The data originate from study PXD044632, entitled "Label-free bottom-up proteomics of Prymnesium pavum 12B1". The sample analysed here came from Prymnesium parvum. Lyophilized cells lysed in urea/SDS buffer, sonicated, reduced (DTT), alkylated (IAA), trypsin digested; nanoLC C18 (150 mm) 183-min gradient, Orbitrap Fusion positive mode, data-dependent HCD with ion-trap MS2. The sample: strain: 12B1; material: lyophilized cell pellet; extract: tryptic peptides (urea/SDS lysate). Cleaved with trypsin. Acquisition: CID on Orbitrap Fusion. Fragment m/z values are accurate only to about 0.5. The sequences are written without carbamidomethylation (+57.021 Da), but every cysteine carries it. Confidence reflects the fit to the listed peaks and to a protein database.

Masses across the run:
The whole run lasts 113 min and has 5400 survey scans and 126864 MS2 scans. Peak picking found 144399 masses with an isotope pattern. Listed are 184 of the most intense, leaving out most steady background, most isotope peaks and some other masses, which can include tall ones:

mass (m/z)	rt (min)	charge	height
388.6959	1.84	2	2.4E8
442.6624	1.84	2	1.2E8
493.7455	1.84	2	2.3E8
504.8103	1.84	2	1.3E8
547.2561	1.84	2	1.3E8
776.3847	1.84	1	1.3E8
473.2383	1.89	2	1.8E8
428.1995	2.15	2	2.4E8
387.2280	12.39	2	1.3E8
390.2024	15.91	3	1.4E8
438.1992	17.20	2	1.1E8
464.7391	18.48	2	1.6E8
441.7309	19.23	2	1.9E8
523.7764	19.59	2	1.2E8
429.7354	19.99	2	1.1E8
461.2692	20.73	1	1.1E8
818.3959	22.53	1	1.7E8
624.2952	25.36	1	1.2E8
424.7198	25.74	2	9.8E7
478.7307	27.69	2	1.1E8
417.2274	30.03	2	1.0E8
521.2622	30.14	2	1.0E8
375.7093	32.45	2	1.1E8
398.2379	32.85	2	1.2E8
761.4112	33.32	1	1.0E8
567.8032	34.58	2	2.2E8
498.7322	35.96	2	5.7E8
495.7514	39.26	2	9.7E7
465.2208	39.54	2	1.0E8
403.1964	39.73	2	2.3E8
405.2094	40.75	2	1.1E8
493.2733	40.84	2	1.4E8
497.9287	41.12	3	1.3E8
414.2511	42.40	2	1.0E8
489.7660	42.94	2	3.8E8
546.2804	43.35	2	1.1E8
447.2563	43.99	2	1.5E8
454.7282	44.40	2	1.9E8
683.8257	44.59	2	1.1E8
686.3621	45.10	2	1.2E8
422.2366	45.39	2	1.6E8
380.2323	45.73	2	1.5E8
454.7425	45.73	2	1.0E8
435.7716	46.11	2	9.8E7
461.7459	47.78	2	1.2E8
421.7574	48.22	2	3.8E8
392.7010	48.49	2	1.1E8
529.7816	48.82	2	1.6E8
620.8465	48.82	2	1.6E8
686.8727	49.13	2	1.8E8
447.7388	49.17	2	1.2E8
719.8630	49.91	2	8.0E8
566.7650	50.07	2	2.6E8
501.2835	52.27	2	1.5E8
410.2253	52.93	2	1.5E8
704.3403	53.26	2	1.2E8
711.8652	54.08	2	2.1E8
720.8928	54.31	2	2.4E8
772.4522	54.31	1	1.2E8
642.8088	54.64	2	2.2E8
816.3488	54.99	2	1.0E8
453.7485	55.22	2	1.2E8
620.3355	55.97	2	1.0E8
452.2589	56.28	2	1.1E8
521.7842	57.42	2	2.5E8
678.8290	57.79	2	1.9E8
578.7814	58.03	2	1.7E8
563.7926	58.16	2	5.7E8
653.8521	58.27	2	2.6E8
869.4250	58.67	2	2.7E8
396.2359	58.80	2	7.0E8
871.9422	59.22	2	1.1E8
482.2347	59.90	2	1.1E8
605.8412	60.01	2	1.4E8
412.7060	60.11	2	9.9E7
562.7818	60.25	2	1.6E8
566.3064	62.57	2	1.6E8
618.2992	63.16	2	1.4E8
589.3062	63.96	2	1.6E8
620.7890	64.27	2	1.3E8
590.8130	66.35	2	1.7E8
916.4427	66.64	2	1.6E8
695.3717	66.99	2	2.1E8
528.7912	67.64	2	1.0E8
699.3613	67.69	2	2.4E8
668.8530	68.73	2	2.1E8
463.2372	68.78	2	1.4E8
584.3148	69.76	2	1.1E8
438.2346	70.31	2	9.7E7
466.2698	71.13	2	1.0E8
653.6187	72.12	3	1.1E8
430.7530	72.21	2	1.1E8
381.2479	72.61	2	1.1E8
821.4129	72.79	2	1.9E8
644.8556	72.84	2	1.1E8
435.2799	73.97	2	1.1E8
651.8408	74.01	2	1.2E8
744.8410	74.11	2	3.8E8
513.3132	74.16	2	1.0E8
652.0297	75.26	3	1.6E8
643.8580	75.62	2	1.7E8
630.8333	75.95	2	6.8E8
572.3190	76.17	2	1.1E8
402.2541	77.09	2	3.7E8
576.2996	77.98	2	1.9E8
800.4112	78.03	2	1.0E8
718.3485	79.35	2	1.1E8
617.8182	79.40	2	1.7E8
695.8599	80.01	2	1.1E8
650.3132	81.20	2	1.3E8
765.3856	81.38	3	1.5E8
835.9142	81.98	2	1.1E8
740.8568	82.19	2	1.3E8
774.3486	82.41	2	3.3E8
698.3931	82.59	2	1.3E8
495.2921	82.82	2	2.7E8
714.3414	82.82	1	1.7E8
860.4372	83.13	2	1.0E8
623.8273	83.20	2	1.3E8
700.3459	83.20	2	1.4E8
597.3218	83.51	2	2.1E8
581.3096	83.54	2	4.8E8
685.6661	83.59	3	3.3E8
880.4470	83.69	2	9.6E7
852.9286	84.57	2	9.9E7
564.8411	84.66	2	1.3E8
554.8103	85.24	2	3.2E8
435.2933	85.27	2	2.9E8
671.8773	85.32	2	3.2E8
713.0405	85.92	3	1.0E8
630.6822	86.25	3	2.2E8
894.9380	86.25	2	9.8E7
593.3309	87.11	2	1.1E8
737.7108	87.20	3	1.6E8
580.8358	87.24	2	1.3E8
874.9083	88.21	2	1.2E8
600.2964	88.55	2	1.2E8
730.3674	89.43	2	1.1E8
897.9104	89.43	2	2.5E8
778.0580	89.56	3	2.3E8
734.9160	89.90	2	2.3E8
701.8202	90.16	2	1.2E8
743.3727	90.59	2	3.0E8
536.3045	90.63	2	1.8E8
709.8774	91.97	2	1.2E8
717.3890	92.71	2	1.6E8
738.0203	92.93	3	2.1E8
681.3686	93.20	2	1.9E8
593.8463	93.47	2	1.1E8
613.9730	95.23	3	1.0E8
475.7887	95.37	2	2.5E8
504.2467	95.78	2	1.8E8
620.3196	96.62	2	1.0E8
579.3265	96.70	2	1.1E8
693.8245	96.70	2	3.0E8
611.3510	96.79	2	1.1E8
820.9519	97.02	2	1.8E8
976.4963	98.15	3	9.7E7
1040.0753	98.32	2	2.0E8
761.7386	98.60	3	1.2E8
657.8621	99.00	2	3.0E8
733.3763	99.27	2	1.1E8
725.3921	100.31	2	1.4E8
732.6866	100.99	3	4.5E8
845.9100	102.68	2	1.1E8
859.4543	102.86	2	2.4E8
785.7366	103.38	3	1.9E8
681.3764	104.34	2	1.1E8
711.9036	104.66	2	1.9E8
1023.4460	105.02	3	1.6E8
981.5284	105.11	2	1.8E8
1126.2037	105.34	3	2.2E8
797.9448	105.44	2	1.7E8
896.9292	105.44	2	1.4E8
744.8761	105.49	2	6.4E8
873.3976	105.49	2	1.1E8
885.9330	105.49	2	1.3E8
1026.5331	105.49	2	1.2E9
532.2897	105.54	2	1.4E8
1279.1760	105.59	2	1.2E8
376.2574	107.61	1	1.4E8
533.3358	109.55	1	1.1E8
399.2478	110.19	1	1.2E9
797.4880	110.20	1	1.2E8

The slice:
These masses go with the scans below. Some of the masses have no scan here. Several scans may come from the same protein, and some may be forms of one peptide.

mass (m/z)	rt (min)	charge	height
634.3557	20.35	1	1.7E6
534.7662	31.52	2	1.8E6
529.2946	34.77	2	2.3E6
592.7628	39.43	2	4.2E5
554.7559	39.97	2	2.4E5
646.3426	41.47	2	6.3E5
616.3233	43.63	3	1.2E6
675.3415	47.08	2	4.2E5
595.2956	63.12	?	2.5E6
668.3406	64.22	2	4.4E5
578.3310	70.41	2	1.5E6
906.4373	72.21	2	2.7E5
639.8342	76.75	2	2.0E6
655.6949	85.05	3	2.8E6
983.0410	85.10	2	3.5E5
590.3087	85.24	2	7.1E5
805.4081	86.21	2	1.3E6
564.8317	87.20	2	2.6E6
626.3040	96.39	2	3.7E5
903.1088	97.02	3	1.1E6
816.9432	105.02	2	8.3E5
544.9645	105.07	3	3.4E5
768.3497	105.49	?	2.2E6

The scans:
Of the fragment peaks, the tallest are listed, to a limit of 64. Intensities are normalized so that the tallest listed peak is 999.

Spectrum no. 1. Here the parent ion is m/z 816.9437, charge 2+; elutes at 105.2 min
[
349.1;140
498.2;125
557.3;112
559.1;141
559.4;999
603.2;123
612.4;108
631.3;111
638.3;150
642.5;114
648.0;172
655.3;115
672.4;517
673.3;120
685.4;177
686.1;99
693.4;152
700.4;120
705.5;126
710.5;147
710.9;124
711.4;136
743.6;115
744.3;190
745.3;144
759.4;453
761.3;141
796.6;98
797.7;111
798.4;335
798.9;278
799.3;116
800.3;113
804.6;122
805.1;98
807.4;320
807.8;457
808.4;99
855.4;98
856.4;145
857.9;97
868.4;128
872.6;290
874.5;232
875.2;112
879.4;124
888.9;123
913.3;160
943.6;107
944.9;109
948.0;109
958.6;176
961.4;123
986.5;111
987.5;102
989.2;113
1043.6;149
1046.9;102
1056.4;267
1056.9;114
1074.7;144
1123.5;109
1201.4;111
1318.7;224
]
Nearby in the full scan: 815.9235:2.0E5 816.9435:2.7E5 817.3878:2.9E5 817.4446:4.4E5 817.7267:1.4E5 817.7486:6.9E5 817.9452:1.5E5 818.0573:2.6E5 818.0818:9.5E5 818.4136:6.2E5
Fragment matches: 559.4 (y5); 672.4 (y6); 807.8 (precursor-H2O++); 759.4 (y7); 872.6 (y8); 874.5 (b8); 1318.7 (y12); 744.3 (b7-NH3); 856.4 (b8-H2O); 1074.7 (b10); 761.3 (b7); 349.1 (y3); 961.4 (b9); 673.3 (y6 isotope); 631.3 (b6-NH3)
Ranked matches:
1. NTVSDMIISIPITTK, 99%
From: Calx-beta domain-containing protein (AB1Y20_022527, A0AB34JHG7)

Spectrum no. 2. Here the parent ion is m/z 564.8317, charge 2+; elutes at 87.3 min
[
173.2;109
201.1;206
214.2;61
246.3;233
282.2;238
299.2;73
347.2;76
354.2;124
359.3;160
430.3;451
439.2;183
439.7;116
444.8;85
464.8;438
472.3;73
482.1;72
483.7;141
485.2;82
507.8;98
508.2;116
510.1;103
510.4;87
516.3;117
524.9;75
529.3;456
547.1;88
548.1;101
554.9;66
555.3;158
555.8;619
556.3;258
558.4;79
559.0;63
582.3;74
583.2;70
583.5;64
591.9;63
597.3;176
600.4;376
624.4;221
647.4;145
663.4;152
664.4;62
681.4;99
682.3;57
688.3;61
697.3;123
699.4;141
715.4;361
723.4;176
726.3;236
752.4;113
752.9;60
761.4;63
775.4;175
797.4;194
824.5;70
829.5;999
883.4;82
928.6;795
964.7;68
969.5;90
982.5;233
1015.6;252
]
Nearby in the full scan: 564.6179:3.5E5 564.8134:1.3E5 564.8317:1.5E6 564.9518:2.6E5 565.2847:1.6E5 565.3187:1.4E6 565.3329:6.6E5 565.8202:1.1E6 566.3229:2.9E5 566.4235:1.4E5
Fragment matches: 829.5 (y8); 928.6 (y9); 555.8 (precursor-H2O++); 529.3 (y5); 430.3 (y4); 464.8 (y9++); 600.4 (y6); 715.4 (y7); 1015.6 (y10); 282.2 (b3-H2O); 246.3 (y2); 982.5 (b10); 201.1 (b2); 359.3 (y3); 699.4 (b7); 752.4 (b8-H2O); 173.2 (a2); 681.4 (b7-H2O); 883.4 (b9); 582.3 (b6-H2O)
Ranked matches:
1. LSVNDAVALVK, 99%
From: Calx-beta domain-containing protein (AB1Y20_022527, A0AB34JHG7)

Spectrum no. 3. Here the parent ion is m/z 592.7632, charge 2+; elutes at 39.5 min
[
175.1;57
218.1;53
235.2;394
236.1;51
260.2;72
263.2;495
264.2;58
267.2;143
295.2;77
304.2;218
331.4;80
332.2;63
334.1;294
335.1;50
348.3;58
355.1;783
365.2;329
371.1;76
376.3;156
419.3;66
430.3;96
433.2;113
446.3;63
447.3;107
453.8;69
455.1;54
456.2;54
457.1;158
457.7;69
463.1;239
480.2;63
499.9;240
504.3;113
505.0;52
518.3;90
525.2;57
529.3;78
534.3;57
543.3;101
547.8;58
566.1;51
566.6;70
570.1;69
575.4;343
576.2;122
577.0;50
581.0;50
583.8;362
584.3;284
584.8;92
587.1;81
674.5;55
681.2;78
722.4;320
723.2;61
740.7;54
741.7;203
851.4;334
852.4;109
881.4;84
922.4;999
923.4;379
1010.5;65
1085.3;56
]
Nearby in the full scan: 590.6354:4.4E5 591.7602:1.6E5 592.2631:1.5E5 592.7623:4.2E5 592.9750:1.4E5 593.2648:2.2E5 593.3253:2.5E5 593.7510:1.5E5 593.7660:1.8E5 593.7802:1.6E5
Fragment matches: 922.4 (y8); 263.2 (b2); 235.2 (a2); 923.4 (y8 isotope); 583.8 (precursor-H2O++); 851.4 (y7); 722.4 (y6); 334.1 (b3); 463.1 (b4); 304.2 (y2); 433.2 (y3); 504.3 (y4); 852.4 (y7 isotope); 543.3 (y9++); 881.4 (b8); 681.2 (b6); 1010.5 (b9); 446.3 (b4-NH3); 723.2 (y6 isotope); 175.1 (y1)
Ranked matches:
1. VYAEMSAEER, 99%
From: DNA-directed RNA polymerase RpoA/D/Rpb3-type domain-containing protein (AB1Y20_001047, A0AB34K6L3)

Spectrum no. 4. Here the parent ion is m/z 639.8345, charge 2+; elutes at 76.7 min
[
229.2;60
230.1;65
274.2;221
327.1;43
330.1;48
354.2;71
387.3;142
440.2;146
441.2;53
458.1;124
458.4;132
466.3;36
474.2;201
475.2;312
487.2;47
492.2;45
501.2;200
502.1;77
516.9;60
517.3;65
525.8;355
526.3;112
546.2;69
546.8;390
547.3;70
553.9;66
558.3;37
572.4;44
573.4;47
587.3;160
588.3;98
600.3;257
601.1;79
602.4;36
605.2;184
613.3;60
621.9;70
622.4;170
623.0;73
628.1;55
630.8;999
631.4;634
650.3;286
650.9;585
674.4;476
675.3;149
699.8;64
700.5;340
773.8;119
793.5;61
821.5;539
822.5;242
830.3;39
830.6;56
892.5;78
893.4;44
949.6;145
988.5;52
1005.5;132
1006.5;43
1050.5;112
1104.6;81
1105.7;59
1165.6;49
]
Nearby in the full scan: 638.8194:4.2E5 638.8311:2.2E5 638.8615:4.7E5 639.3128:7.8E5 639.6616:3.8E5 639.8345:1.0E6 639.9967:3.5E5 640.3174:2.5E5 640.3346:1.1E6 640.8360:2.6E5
Fragment matches: 630.8 (precursor-H2O++); 821.5 (y7); 674.4 (y6); 525.8 (y9++); 475.2 (y8++); 822.5 (y7 isotope); 274.2 (y2); 605.2 (b5); 587.3 (y5); 440.2 (b4-H2O); 949.6 (y8); 387.3 (y3); 1005.5 (b9); 458.4 (y4 or b4); 1050.5 (y9); 1104.6 (b10); 892.5 (b8); 793.5 (a7); 229.2 (b2); 1105.7 (b10 isotope); 988.5 (b9-NH3); 1165.6 (y10); 330.1 (b3); 893.4 (b8 isotope); 1006.5 (b9 isotope)
Ranked matches:
1. IDTQFSEAIVR, 99%
From: Calx-beta domain-containing protein (AB1Y20_022527, A0AB34JHG7)

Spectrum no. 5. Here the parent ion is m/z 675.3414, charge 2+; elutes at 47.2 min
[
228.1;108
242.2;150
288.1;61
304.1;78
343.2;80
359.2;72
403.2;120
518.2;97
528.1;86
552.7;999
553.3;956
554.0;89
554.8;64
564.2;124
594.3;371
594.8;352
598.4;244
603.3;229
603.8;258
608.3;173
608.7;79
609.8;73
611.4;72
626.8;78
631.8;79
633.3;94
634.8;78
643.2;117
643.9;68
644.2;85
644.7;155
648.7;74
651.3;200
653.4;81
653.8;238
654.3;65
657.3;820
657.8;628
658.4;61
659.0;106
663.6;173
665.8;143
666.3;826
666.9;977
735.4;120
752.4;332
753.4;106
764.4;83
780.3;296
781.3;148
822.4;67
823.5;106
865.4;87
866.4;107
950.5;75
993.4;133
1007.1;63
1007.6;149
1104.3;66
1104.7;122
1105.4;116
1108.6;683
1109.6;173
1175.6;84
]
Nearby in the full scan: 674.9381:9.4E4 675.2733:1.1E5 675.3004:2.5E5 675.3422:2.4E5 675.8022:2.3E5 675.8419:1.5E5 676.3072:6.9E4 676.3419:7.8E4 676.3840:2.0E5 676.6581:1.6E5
Fragment matches: 666.3 (precursor-H2O++); 1108.6 (y11); 598.4 (b6-NH3); 1109.6 (y11 isotope); 242.2 (b2); 1007.6 (y10); 735.4 (y7); 528.1 (b5); 1175.6 (b12); 343.2 (b3); 950.5 (y9); 359.2 (y3); 822.4 (y8); 288.1 (y2)
Ranked matches:
1. LQTGQSGSMTALR, 99%
From: cGMP-dependent protein kinase (AB1Y20_019501, A0AB34JUR0)

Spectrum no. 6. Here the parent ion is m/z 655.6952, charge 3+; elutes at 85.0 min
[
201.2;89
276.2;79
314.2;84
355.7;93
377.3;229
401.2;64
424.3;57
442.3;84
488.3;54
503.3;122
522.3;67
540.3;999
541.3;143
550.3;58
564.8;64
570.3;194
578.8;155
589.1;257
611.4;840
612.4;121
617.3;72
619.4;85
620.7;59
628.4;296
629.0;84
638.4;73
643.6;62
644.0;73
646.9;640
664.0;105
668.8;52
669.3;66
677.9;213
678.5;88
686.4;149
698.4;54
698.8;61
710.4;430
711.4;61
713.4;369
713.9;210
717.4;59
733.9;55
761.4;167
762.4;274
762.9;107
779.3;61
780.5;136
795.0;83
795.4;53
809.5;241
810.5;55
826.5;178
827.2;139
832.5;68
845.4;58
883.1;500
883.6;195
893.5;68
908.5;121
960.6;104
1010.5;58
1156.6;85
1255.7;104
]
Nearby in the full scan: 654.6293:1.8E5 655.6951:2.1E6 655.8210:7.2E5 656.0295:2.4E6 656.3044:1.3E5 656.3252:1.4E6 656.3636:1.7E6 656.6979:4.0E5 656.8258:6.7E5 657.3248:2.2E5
Fragment matches: 540.3 (y4); 611.4 (y5); 883.1 (y16++); 710.4 (y6); 713.4 (b14++); 628.4 (b12++); 762.4 (y14++); 589.1 (y16+++); 809.5 (y7); 377.3 (y3); 677.9 (b13++); 570.3 (b6); 826.5 (y15++); 578.8 (b11++); 541.3 (y4 isotope); 503.3 (y9++); 612.4 (y5 isotope); 908.5 (y8); 960.6 (b9); 1255.7 (b12); 355.7 (y6++); 201.2 (b2); 619.4 (b12-H2O++); 1156.6 (b11); 442.3 (b4); 314.2 (b3); 795.0 (b15++); 276.2 (y2); 832.5 (b8); 522.3 (y4-H2O); 711.4 (y6 isotope); 717.4 (b7); 845.4 (b16++); 424.3 (b4-H2O); 810.5 (y7 isotope); 733.9 (y13++); 698.4 (y12++)
Ranked matches:
1. TVLQGAFDKPVVVAYTTR, 99%
From: Calx-beta domain-containing protein (AB1Y20_022527, A0AB34JHG7)

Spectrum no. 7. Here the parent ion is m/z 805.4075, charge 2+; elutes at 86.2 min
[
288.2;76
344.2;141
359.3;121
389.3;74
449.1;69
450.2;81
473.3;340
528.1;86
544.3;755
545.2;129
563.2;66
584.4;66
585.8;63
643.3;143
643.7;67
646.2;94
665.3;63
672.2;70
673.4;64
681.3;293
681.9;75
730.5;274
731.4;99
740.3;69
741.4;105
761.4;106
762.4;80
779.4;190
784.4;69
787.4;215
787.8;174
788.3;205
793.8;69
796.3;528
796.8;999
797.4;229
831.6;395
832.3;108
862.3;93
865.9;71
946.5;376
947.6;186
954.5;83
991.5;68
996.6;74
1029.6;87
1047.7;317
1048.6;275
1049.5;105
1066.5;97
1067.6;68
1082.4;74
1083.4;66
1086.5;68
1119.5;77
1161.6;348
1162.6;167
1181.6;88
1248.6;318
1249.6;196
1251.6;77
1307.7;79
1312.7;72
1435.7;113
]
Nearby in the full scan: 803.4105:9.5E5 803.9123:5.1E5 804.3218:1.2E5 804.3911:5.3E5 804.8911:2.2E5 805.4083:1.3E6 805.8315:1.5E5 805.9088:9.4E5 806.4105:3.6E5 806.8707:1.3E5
Fragment matches: 796.8 (precursor-H2O++); 544.3 (y5); 831.6 (y8); 946.5 (y9); 1161.6 (y11); 473.3 (y4); 1248.6 (y12); 1047.7 (y10); 681.3 (y13++); 730.5 (y7); 1249.6 (y12 isotope); 779.4 (b7); 947.6 (y9 isotope); 1162.6 (y11 isotope); 643.3 (y6); 344.2 (b3-H2O); 359.3 (y3); 1435.7 (b14); 761.4 (b7-H2O); 731.4 (y7 isotope); 1066.5 (b10); 646.2 (b6-H2O); 1029.6 (y10-H2O); 1119.5 (b11-H2O); 1251.6 (b12); 288.2 (y2); 1067.6 (b10 isotope); 563.2 (b5)
Ranked matches:
1. FTLSNTDTSVANALR, 99%
From: DNA-directed RNA polymerase RpoA/D/Rpb3-type domain-containing protein (AB1Y20_001047, A0AB34K6L3)

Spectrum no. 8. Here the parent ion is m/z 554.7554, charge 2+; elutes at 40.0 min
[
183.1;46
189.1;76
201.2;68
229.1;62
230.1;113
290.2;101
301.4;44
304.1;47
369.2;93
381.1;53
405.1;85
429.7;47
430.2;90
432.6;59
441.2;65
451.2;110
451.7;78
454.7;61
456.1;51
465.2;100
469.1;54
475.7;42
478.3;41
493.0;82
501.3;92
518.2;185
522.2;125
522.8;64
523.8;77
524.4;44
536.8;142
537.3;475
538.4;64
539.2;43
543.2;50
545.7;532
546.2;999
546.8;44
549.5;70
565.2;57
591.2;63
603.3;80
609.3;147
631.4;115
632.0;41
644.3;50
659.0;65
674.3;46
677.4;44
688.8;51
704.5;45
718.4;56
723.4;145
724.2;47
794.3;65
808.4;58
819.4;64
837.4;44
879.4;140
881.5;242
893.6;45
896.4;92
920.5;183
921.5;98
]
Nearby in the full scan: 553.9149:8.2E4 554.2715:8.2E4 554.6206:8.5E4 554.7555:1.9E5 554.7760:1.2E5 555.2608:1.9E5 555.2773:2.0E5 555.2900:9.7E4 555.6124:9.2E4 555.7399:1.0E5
Fragment matches: 546.2 (precursor-H2O++); 518.2 (y4); 920.5 (y8); 631.4 (y5); 290.2 (y2); 921.5 (y8 isotope); 501.3 (y4-NH3); 405.1 (y3); 189.1 (b2); 819.4 (b8); 591.2 (b6); 718.4 (y6); 704.5 (b7); 478.3 (b5)
Ranked matches:
1. TSSDSIIDDR, 98%
From: Probable beta-glucosidase G (AB1Y20_015483, A0AB34K116)

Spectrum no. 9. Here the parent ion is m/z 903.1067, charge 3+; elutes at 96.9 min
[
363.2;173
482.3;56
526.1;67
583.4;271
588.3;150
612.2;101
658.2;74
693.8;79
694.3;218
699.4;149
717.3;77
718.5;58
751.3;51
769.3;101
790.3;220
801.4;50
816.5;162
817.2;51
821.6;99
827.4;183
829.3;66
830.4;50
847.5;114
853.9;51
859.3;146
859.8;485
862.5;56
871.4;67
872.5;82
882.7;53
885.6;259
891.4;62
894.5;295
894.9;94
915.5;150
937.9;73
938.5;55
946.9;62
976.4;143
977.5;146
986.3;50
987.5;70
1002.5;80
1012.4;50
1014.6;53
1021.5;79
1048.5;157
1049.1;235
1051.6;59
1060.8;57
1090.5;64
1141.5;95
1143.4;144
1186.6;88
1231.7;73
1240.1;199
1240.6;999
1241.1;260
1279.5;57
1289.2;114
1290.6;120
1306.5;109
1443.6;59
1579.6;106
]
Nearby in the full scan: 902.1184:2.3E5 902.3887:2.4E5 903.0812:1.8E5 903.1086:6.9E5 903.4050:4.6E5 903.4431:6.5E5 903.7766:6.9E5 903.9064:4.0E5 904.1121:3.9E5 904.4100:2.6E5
Fragment matches: none
Ranked matches: no reliable match

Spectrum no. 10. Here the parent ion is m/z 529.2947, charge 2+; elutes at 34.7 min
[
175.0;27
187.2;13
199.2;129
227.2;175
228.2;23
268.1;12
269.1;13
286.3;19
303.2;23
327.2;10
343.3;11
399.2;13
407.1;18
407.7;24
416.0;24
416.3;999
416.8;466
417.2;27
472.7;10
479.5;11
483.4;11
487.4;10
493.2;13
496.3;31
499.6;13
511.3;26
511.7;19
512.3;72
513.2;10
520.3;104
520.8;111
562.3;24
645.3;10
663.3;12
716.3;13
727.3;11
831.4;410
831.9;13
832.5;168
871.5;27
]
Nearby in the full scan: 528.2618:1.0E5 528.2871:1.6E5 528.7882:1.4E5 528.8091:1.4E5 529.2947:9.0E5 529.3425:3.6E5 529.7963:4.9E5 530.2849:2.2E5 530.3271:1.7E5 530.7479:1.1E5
Fragment matches: 416.3 (y9++); 831.4 (y9); 227.2 (b2); 199.2 (a2); 520.3 (precursor-H2O++); 496.3 (b5); 562.3 (y6)
Ranked matches:
1. LLPATGETAGK, 90%
From: Calx-beta domain-containing protein (AB1Y20_022527, A0AB34JHG7)

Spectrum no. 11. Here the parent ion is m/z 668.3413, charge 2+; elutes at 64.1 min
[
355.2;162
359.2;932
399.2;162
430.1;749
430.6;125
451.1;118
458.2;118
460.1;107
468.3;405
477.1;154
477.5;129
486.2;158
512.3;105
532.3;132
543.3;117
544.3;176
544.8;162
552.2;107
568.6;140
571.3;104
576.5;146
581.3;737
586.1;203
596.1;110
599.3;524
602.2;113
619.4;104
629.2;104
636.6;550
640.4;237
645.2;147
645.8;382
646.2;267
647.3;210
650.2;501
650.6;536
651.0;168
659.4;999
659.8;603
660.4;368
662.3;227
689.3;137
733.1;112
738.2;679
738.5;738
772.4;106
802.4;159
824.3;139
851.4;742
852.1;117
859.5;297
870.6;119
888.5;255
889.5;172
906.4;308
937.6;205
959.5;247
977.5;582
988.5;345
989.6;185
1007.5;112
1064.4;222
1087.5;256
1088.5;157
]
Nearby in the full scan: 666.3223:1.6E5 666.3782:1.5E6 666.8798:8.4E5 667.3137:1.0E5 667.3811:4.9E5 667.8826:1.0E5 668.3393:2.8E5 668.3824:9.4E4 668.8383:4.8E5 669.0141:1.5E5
Fragment matches: 659.4 (precursor-H2O++); 359.2 (y3); 430.1 (y4); 977.5 (b10); 988.5 (y10); 906.4 (b9); 859.5 (y9); 1087.5 (y11); 888.5 (b9-H2O); 959.5 (b10-H2O); 989.6 (y10 isotope); 544.3 (y11++); 889.5 (b9-H2O isotope); 1088.5 (y11 isotope); 477.1 (b4); 543.3 (y5); 772.4 (y8)
Ranked matches:
1. FTVESTGALAPDK, 90%
From: DNA-directed RNA polymerase RpoA/D/Rpb3-type domain-containing protein (AB1Y20_001047, A0AB34K6L3)

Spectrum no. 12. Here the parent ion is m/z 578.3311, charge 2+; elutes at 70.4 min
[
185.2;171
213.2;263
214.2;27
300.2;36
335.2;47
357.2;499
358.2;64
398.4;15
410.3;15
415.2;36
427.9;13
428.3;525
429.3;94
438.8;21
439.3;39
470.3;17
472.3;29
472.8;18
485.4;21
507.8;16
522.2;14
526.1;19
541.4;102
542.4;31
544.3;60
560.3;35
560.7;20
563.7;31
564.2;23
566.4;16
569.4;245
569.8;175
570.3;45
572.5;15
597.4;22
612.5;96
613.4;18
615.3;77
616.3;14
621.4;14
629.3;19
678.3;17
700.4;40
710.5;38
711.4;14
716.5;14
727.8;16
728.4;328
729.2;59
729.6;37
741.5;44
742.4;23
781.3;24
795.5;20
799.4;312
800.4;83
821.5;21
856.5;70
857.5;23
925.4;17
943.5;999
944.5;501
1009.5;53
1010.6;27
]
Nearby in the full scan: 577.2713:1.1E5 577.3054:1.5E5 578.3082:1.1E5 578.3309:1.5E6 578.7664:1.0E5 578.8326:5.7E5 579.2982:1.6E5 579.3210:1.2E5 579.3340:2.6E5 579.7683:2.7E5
Fragment matches: 943.5 (y9); 428.3 (y4); 944.5 (y9 isotope); 357.2 (y3); 728.4 (b7); 799.4 (b8); 213.2 (b2); 569.4 (precursor-H2O++); 185.2 (a2); 541.4 (y5); 612.5 (y6); 429.3 (y4 isotope); 800.4 (b8 isotope); 615.3 (b6); 856.5 (y8); 358.2 (y3 isotope); 544.3 (b5); 729.2 (b7 isotope); 1009.5 (b10); 741.5 (y7); 700.4 (a7); 710.5 (b7-H2O); 415.2 (b4); 300.2 (b3); 542.4 (y5 isotope); 472.3 (y9++); 1010.6 (b10 isotope); 781.3 (b8-H2O); 742.4 (y7 isotope); 857.5 (y8 isotope); 597.4 (b6-H2O); 613.4 (y6 isotope); 616.3 (b6 isotope); 711.4 (b7-H2O isotope)
Ranked matches:
1. LVSDEALAPLK, 99%
From: Lipocalin/cytosolic fatty-acid binding domain-containing protein (AB1Y20_011068, A0AB34IN92)

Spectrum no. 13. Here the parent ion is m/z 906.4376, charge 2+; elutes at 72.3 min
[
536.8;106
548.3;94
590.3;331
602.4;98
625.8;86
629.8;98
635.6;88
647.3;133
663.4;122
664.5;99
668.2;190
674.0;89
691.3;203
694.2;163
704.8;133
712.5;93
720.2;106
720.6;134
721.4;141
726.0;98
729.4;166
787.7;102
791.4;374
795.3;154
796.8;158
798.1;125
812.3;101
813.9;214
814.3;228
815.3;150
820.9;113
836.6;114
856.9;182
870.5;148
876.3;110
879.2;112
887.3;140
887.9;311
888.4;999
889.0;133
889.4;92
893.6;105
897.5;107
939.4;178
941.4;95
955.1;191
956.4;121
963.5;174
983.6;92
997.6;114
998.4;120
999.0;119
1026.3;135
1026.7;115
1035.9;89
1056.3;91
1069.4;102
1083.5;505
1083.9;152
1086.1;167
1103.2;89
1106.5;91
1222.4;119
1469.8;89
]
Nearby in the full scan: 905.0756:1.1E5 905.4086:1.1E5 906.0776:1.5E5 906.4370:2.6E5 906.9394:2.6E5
Fragment matches: 1083.5 (y10); 590.3 (y5); 691.3 (y6); 856.9 (y17++); 939.4 (y8); 729.4 (b8); 1026.3 (y9); 956.4 (b11-H2O); 897.5 (precursor-H2O++); 1469.8 (y14)
Ranked matches:
1. VAATDSALGSTFTSAEQR, 90%
From: cGMP-dependent protein kinase (AB1Y20_019501, A0AB34JUR0)

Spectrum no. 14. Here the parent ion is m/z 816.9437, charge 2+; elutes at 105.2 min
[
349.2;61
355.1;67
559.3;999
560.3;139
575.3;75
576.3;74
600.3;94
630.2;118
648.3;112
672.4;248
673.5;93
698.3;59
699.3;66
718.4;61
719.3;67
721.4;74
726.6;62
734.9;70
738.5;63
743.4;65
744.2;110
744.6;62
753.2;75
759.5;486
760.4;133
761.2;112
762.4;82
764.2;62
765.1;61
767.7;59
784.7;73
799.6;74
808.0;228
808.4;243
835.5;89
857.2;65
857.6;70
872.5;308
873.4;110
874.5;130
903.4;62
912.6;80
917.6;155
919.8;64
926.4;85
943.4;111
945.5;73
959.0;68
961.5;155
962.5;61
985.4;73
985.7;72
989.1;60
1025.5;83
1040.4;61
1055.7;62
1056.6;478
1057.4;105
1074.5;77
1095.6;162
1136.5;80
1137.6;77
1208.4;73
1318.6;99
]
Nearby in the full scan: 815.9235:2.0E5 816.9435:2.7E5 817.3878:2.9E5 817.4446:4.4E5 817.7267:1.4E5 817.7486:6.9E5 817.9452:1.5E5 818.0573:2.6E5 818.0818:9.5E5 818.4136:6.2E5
The same precursor as scan 1 and at about the same time. Shared peaks include scan 1's b9, b10, y3, y5, y6, y7, y8 and y12.
Fragment matches: 559.3 (y5); 759.5 (y7); 1056.6 (b10-H2O); 872.5 (y8); 672.4 (y6); 808.0 (precursor-H2O++); 961.5 (b9); 560.3 (y5 isotope); 760.4 (y7 isotope); 874.5 (b8); 630.2 (b6-H2O); 648.3 (b6); 943.4 (b9-H2O); 873.4 (y8 isotope); 1318.6 (y12); 673.5 (y6 isotope); 1074.5 (b10); 985.7 (y9); 743.4 (b7-H2O); 349.2 (y3); 962.5 (b9 isotope)
Ranked matches:
1. NTVSDMIISIPITTK, 99%
From: Calx-beta domain-containing protein (AB1Y20_022527, A0AB34JHG7)

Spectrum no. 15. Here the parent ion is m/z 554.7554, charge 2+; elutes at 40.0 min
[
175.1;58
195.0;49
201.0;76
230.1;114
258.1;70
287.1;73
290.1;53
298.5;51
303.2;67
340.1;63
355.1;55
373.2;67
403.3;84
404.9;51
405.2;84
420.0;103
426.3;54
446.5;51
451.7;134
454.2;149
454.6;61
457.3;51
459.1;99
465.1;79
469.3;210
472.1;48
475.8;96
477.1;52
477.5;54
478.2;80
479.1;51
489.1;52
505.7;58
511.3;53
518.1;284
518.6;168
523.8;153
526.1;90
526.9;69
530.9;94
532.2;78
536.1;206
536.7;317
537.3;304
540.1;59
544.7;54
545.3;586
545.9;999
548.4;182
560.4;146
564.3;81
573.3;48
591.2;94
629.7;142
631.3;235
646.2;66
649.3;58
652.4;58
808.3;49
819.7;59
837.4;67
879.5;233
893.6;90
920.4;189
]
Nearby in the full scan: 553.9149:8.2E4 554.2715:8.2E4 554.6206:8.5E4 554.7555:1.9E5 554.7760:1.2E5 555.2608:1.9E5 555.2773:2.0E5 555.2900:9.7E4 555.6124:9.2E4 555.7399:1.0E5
The same precursor as scan 8 and at about the same time. The peaks in common include that scan's b5, b6, y2, y3, y4, y5 and y8.
Fragment matches: 545.9 (precursor-H2O++); 518.1 (y4); 631.3 (y5); 920.4 (y8); 451.7 (y8-H2O++); 591.2 (b6); 405.2 (y3); 478.2 (b5); 258.1 (b3-H2O); 373.2 (b4-H2O); 175.1 (y1); 290.1 (y2); 573.3 (b6-H2O)
Ranked matches:
1. TSSDSIIDDR, 99%
From: Probable beta-glucosidase G (AB1Y20_015483, A0AB34K116)

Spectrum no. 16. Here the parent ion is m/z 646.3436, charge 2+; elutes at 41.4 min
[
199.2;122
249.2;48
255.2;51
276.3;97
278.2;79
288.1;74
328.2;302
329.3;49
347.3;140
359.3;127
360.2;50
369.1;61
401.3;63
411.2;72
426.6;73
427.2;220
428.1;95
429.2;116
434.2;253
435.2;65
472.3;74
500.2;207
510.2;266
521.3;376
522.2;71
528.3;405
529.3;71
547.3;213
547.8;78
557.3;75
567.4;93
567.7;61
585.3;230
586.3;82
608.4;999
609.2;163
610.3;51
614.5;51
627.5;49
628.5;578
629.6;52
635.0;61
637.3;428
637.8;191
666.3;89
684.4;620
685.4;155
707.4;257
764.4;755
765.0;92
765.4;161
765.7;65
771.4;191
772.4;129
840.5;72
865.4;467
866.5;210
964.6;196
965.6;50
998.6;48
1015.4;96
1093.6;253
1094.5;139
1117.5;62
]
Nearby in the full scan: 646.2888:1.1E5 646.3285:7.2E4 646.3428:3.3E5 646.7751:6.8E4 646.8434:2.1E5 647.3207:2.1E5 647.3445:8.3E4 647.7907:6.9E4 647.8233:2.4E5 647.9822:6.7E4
Fragment matches: 608.4 (y6); 764.4 (y8); 684.4 (b7); 865.4 (y9); 637.3 (precursor-H2O++); 528.3 (b5); 521.3 (y5); 328.2 (b3); 510.2 (b5-H2O); 707.4 (y7); 434.2 (y4); 1093.6 (y11); 585.3 (b6); 427.2 (b4); 547.3 (y11++); 866.5 (y9 isotope); 964.6 (y10); 771.4 (b8); 609.2 (y6 isotope); 685.4 (b7 isotope); 347.3 (y3); 1094.5 (y11 isotope); 199.2 (b2); 276.3 (y2); 567.4 (b6-H2O); 666.3 (b7-H2O); 586.3 (b6 isotope); 557.3 (a6); 840.5 (b9-H2O); 522.2 (y5 isotope); 529.3 (b5 isotope); 435.2 (y4 isotope); 1117.5 (b12); 965.6 (y10 isotope); 998.6 (b11-H2O)
Ranked matches:
1. VVEVTGVSSSATR, 99%
From: RRM domain-containing protein (AB1Y20_013994, A0AB34IGX7)

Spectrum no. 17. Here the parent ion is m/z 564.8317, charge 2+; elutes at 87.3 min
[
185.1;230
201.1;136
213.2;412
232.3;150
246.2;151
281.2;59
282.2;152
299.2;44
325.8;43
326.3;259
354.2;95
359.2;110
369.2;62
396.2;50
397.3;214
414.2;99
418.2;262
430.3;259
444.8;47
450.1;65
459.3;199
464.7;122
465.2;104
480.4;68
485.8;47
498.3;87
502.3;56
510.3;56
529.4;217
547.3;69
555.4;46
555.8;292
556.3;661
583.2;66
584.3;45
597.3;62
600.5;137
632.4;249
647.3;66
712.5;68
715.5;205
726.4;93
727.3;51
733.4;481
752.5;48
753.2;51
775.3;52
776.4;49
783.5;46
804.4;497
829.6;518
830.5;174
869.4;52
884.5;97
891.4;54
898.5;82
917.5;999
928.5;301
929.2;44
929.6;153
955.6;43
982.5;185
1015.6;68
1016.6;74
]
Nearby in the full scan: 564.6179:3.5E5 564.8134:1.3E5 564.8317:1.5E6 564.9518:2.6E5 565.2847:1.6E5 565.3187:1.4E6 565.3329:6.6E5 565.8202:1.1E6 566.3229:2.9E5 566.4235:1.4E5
Same precursor as scan 2 and at about the same time. Recurring here: that scan's y3, y4, y5, y6, y7, y8, y9 and y10.
Fragment matches: 556.3 (precursor-H2O++); 829.6 (y8); 928.5 (y9); 430.3 (y4); 529.4 (y5); 397.3 (b4-NH3); 715.5 (y7); 982.5 (b10); 830.5 (y8 isotope); 282.2 (b3-H2O); 246.2 (y2); 600.5 (y6); 201.1 (b2); 359.2 (y3); 414.2 (b4); 1015.6 (y10); 583.2 (b6-NH3); 396.2 (b4-H2O); 752.5 (b8-H2O)
Ranked matches:
1. LSVNDAVALVK, 99%
From: Calx-beta domain-containing protein (AB1Y20_022527, A0AB34JHG7)

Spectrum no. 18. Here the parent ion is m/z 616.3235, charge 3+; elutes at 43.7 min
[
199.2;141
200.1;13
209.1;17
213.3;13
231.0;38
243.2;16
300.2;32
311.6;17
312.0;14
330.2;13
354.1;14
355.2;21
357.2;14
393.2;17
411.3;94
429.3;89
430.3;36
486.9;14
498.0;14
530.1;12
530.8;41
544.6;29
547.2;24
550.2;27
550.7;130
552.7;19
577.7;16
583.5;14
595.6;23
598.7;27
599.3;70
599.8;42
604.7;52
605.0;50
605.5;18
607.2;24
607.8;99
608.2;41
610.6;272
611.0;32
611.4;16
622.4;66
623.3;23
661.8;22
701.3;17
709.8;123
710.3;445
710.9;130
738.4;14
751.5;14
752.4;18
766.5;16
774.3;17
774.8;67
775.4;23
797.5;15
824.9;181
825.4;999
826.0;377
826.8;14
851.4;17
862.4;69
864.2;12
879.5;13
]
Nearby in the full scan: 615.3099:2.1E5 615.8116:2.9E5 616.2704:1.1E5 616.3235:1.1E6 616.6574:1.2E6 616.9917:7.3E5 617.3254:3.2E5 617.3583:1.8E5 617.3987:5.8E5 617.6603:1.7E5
Fragment matches: 710.3 (y14++); 824.9 (y16++); 199.2 (b2); 550.7 (y16+++); 411.3 (b4-H2O); 429.3 (b4); 622.4 (y6); 430.3 (b4 isotope); 611.0 (y12++); 300.2 (b3); 623.3 (y6 isotope); 355.2 (y3)
Ranked matches:
1. VVTEPTQVNGAEPAVAHK, 99%
From: Calx-beta domain-containing protein (AB1Y20_022527, A0AB34JHG7)

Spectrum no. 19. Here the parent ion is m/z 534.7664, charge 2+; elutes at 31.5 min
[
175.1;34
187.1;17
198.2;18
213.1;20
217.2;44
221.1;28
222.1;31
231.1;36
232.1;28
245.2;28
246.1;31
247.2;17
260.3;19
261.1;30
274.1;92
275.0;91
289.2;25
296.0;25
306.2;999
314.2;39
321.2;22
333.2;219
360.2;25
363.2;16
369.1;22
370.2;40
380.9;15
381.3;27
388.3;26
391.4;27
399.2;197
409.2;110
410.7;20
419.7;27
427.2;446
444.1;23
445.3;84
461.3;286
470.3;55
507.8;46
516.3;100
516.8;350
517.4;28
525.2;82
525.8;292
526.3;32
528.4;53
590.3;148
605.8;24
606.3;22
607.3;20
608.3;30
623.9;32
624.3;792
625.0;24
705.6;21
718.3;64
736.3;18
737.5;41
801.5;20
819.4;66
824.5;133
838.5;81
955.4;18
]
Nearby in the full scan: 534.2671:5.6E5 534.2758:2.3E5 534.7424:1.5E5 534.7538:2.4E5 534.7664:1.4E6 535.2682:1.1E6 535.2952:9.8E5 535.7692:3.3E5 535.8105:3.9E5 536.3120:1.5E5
Fragment matches: 624.3 (y5); 427.2 (b4-H2O); 525.8 (precursor-H2O++); 461.3 (y4); 333.2 (y3); 590.3 (b5-H2O); 445.3 (b4); 838.5 (y7); 819.4 (b7-H2O); 718.3 (b6-H2O); 470.3 (y8++); 737.5 (y6); 314.2 (b3-H2O); 175.1 (y1); 608.3 (b5); 606.3 (y5-H2O); 213.1 (b2-H2O); 736.3 (b6)
Ranked matches:
1. ETTIYQTGR, 99%
From: Lipocalin/cytosolic fatty-acid binding domain-containing protein (AB1Y20_011068, A0AB34IN92)

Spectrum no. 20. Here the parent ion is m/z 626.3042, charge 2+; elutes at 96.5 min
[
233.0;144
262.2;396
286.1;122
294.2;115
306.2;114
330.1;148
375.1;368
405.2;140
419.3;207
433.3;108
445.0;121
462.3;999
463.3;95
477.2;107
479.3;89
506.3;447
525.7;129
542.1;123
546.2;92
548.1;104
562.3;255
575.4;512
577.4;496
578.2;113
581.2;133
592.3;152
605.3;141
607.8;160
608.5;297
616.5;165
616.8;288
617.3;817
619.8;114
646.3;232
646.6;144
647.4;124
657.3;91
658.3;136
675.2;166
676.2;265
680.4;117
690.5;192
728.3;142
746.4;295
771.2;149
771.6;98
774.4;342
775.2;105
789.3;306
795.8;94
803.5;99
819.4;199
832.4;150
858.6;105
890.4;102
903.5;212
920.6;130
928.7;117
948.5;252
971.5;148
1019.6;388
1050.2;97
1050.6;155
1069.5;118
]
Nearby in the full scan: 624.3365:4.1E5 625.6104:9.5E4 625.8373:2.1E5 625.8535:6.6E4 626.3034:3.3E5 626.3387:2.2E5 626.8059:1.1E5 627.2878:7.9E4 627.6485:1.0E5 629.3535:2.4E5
Fragment matches: 617.3 (precursor-H2O++); 577.4 (y5); 506.3 (y4); 1019.6 (y9); 746.4 (b7); 562.3 (b5); 948.5 (y8); 419.3 (y3); 819.4 (y7); 690.5 (y6); 675.2 (b6); 233.0 (b2); 728.3 (b7-H2O); 405.2 (a4); 286.1 (b3-H2O); 306.2 (y2); 578.2 (y5 isotope); 433.3 (b4); 657.3 (b6-H2O)
Ranked matches:
1. MTAEELASLMR, 99%
From: Uncharacterized protein (AB1Y20_001605, A0AB34K8S4)

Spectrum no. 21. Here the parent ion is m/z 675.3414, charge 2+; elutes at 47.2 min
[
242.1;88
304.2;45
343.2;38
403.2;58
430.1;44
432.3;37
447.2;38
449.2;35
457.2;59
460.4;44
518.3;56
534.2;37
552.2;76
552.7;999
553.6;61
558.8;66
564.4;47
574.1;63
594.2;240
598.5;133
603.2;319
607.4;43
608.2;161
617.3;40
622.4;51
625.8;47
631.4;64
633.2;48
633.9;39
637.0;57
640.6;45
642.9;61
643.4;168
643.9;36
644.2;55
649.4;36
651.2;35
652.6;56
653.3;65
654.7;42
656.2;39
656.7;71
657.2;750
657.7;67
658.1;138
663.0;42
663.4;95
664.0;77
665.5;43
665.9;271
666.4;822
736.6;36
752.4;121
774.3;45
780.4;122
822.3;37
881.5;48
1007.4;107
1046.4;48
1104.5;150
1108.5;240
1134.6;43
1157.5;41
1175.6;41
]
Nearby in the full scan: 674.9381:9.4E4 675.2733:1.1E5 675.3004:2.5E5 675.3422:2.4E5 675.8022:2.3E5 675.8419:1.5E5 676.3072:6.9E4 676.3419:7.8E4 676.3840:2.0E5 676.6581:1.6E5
Same precursor as scan 5 and at about the same time. Recurring here: that scan's b2, b3, b12, y8, y10 and y11.
Fragment matches: 666.4 (precursor-H2O++); 1108.5 (y11); 598.5 (b6-NH3); 1007.4 (y10); 242.1 (b2); 460.4 (y4); 1157.5 (b12-H2O); 1175.6 (b12); 343.2 (b3); 822.3 (y8)
Ranked matches:
1. LQTGQSGSMTALR, 90%
From: cGMP-dependent protein kinase (AB1Y20_019501, A0AB34JUR0)

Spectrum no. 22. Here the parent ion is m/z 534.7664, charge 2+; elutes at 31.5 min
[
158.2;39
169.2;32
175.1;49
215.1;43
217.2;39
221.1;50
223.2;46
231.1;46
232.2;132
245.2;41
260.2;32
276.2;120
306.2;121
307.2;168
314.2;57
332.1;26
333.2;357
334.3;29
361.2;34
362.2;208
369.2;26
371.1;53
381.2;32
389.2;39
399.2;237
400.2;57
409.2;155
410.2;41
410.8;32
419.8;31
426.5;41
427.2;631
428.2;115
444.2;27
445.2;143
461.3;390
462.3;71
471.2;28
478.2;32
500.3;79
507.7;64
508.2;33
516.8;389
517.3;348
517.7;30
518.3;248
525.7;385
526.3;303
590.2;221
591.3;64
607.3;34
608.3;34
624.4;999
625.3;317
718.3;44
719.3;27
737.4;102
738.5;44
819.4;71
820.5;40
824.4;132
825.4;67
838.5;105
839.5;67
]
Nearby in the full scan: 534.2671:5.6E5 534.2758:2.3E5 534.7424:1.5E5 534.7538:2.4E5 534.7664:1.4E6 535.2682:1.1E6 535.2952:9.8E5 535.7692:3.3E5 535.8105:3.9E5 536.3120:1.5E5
The same precursor as scan 19 and at about the same time. Recurring here: scan 19's b4, b5, y1, y3, y4, y5, y6 and y7.
Fragment matches: 624.4 (y5); 427.2 (b4-H2O); 461.3 (y4); 525.7 (precursor-H2O++); 333.2 (y3); 625.3 (y5 isotope); 590.2 (b5-H2O); 445.2 (b4); 232.2 (y2); 428.2 (b4-H2O isotope); 838.5 (y7); 737.4 (y6); 819.4 (b7-H2O); 462.3 (y4 isotope); 839.5 (y7 isotope); 591.3 (b5-H2O isotope); 314.2 (b3-H2O); 175.1 (y1); 231.1 (b2); 738.5 (y6 isotope); 718.3 (b6-H2O); 215.1 (y2-NH3); 608.3 (b5); 607.3 (y5-NH3); 419.8 (y7++); 444.2 (y4-NH3); 332.1 (b3)
Ranked matches:
1. ETTIYQTGR, 99%
From: Lipocalin/cytosolic fatty-acid binding domain-containing protein (AB1Y20_011068, A0AB34IN92)

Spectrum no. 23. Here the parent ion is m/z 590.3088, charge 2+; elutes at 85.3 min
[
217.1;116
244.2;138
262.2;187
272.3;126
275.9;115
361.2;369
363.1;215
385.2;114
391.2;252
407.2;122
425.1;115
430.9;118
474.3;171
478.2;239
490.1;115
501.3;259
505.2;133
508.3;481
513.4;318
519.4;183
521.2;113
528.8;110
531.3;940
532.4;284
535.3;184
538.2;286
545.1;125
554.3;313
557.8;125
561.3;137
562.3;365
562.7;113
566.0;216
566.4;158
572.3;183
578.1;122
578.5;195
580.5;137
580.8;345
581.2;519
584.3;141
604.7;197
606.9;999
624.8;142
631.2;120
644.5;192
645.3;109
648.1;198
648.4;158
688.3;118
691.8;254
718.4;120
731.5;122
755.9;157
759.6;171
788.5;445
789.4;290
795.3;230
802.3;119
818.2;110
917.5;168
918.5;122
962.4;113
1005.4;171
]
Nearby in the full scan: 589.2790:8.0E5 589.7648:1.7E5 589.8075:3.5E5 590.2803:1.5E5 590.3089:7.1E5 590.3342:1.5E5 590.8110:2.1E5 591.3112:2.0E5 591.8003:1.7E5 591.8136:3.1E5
Fragment matches: 531.3 (y5); 581.2 (precursor-H2O++); 788.5 (y8); 361.2 (y3); 789.4 (y8 isotope); 532.4 (y5 isotope); 391.2 (b4); 363.1 (a4); 644.5 (y6); 262.2 (y2); 535.3 (b6); 474.3 (y4); 917.5 (b10); 648.4 (b7); 244.2 (b3 or y2-H2O); 561.3 (y11++); 731.5 (y7); 918.5 (b10 isotope)
Ranked matches:
1. GDAFGSLGLVSR at M+1, 99%
From: cGMP-dependent protein kinase (AB1Y20_019501, A0AB34JUR0)

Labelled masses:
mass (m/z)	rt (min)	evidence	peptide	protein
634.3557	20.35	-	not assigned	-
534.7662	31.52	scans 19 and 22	ETTIYQTGR	Lipocalin/cytosolic fatty-acid binding domain-containing protein (A0AB34IN92)
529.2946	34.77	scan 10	LLPATGETAGK	Calx-beta domain-containing protein (A0AB34JHG7)
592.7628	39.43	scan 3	VYAEMSAEER	DNA-directed RNA polymerase RpoA/D/Rpb3-type domain-containing protein (A0AB34K6L3)
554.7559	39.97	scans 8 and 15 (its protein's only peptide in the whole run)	TSSDSIIDDR	Probable beta-glucosidase G (A0AB34K116) (rests on one peptide)
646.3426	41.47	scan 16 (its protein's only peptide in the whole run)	VVEVTGVSSSATR	RRM domain-containing protein (A0AB34IGX7) (rests on one peptide)
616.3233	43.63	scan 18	VVTEPTQVNGAEPAVAHK	Calx-beta domain-containing protein (A0AB34JHG7)
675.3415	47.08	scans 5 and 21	LQTGQSGSMTALR	cGMP-dependent protein kinase (A0AB34JUR0)
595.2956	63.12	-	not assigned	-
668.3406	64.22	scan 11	FTVESTGALAPDK	DNA-directed RNA polymerase RpoA/D/Rpb3-type domain-containing protein (A0AB34K6L3)
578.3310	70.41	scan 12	LVSDEALAPLK	Lipocalin/cytosolic fatty-acid binding domain-containing protein (A0AB34IN92)
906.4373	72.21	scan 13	VAATDSALGSTFTSAEQR	cGMP-dependent protein kinase (A0AB34JUR0)
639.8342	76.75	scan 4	IDTQFSEAIVR	Calx-beta domain-containing protein (A0AB34JHG7)
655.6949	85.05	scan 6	TVLQGAFDKPVVVAYTTR	Calx-beta domain-containing protein (A0AB34JHG7)
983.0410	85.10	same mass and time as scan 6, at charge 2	TVLQGAFDKPVVVAYTTR	Calx-beta domain-containing protein (A0AB34JHG7)
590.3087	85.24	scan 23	GDAFGSLGLVSR at M+1	cGMP-dependent protein kinase (A0AB34JUR0)
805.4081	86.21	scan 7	FTLSNTDTSVANALR	DNA-directed RNA polymerase RpoA/D/Rpb3-type domain-containing protein (A0AB34K6L3)
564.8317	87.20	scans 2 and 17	LSVNDAVALVK	Calx-beta domain-containing protein (A0AB34JHG7)
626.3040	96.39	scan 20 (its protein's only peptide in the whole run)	MTAEELASLMR	Uncharacterized protein (A0AB34K8S4) (rests on one peptide)
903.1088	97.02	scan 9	not assigned	-
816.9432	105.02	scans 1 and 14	NTVSDMIISIPITTK	Calx-beta domain-containing protein (A0AB34JHG7)
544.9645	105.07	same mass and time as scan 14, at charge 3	NTVSDMIISIPITTK	Calx-beta domain-containing protein (A0AB34JHG7)
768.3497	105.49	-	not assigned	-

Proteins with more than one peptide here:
- Scans 1, 2, 4, 6, 10, 14, 17 and 18: 6 peptides of Calx-beta domain-containing protein (AB1Y20_022527, A0AB34JHG7). These scans cover residues 260-270, 373-390, 514-531, 544-558 and 571-592 of its 860 residues.
- Scans 3, 7 and 11: 3 peptides of DNA-directed RNA polymerase RpoA/D/Rpb3-type domain-containing protein (AB1Y20_001047, A0AB34K6L3). These scans cover residues 63-77, 248-257 and 318-330 of its 357 residues.
- Scans 5, 13, 21 and 23: 3 peptides of cGMP-dependent protein kinase (AB1Y20_019501, A0AB34JUR0). These scans cover residues 296-308, 423-434 and 705-722 of its 1249 residues.
- Scans 12, 19 and 22: 2 peptides of Lipocalin/cytosolic fatty-acid binding domain-containing protein (AB1Y20_011068, A0AB34IN92). These scans cover residues 64-72 and 134-144 of its 163 residues.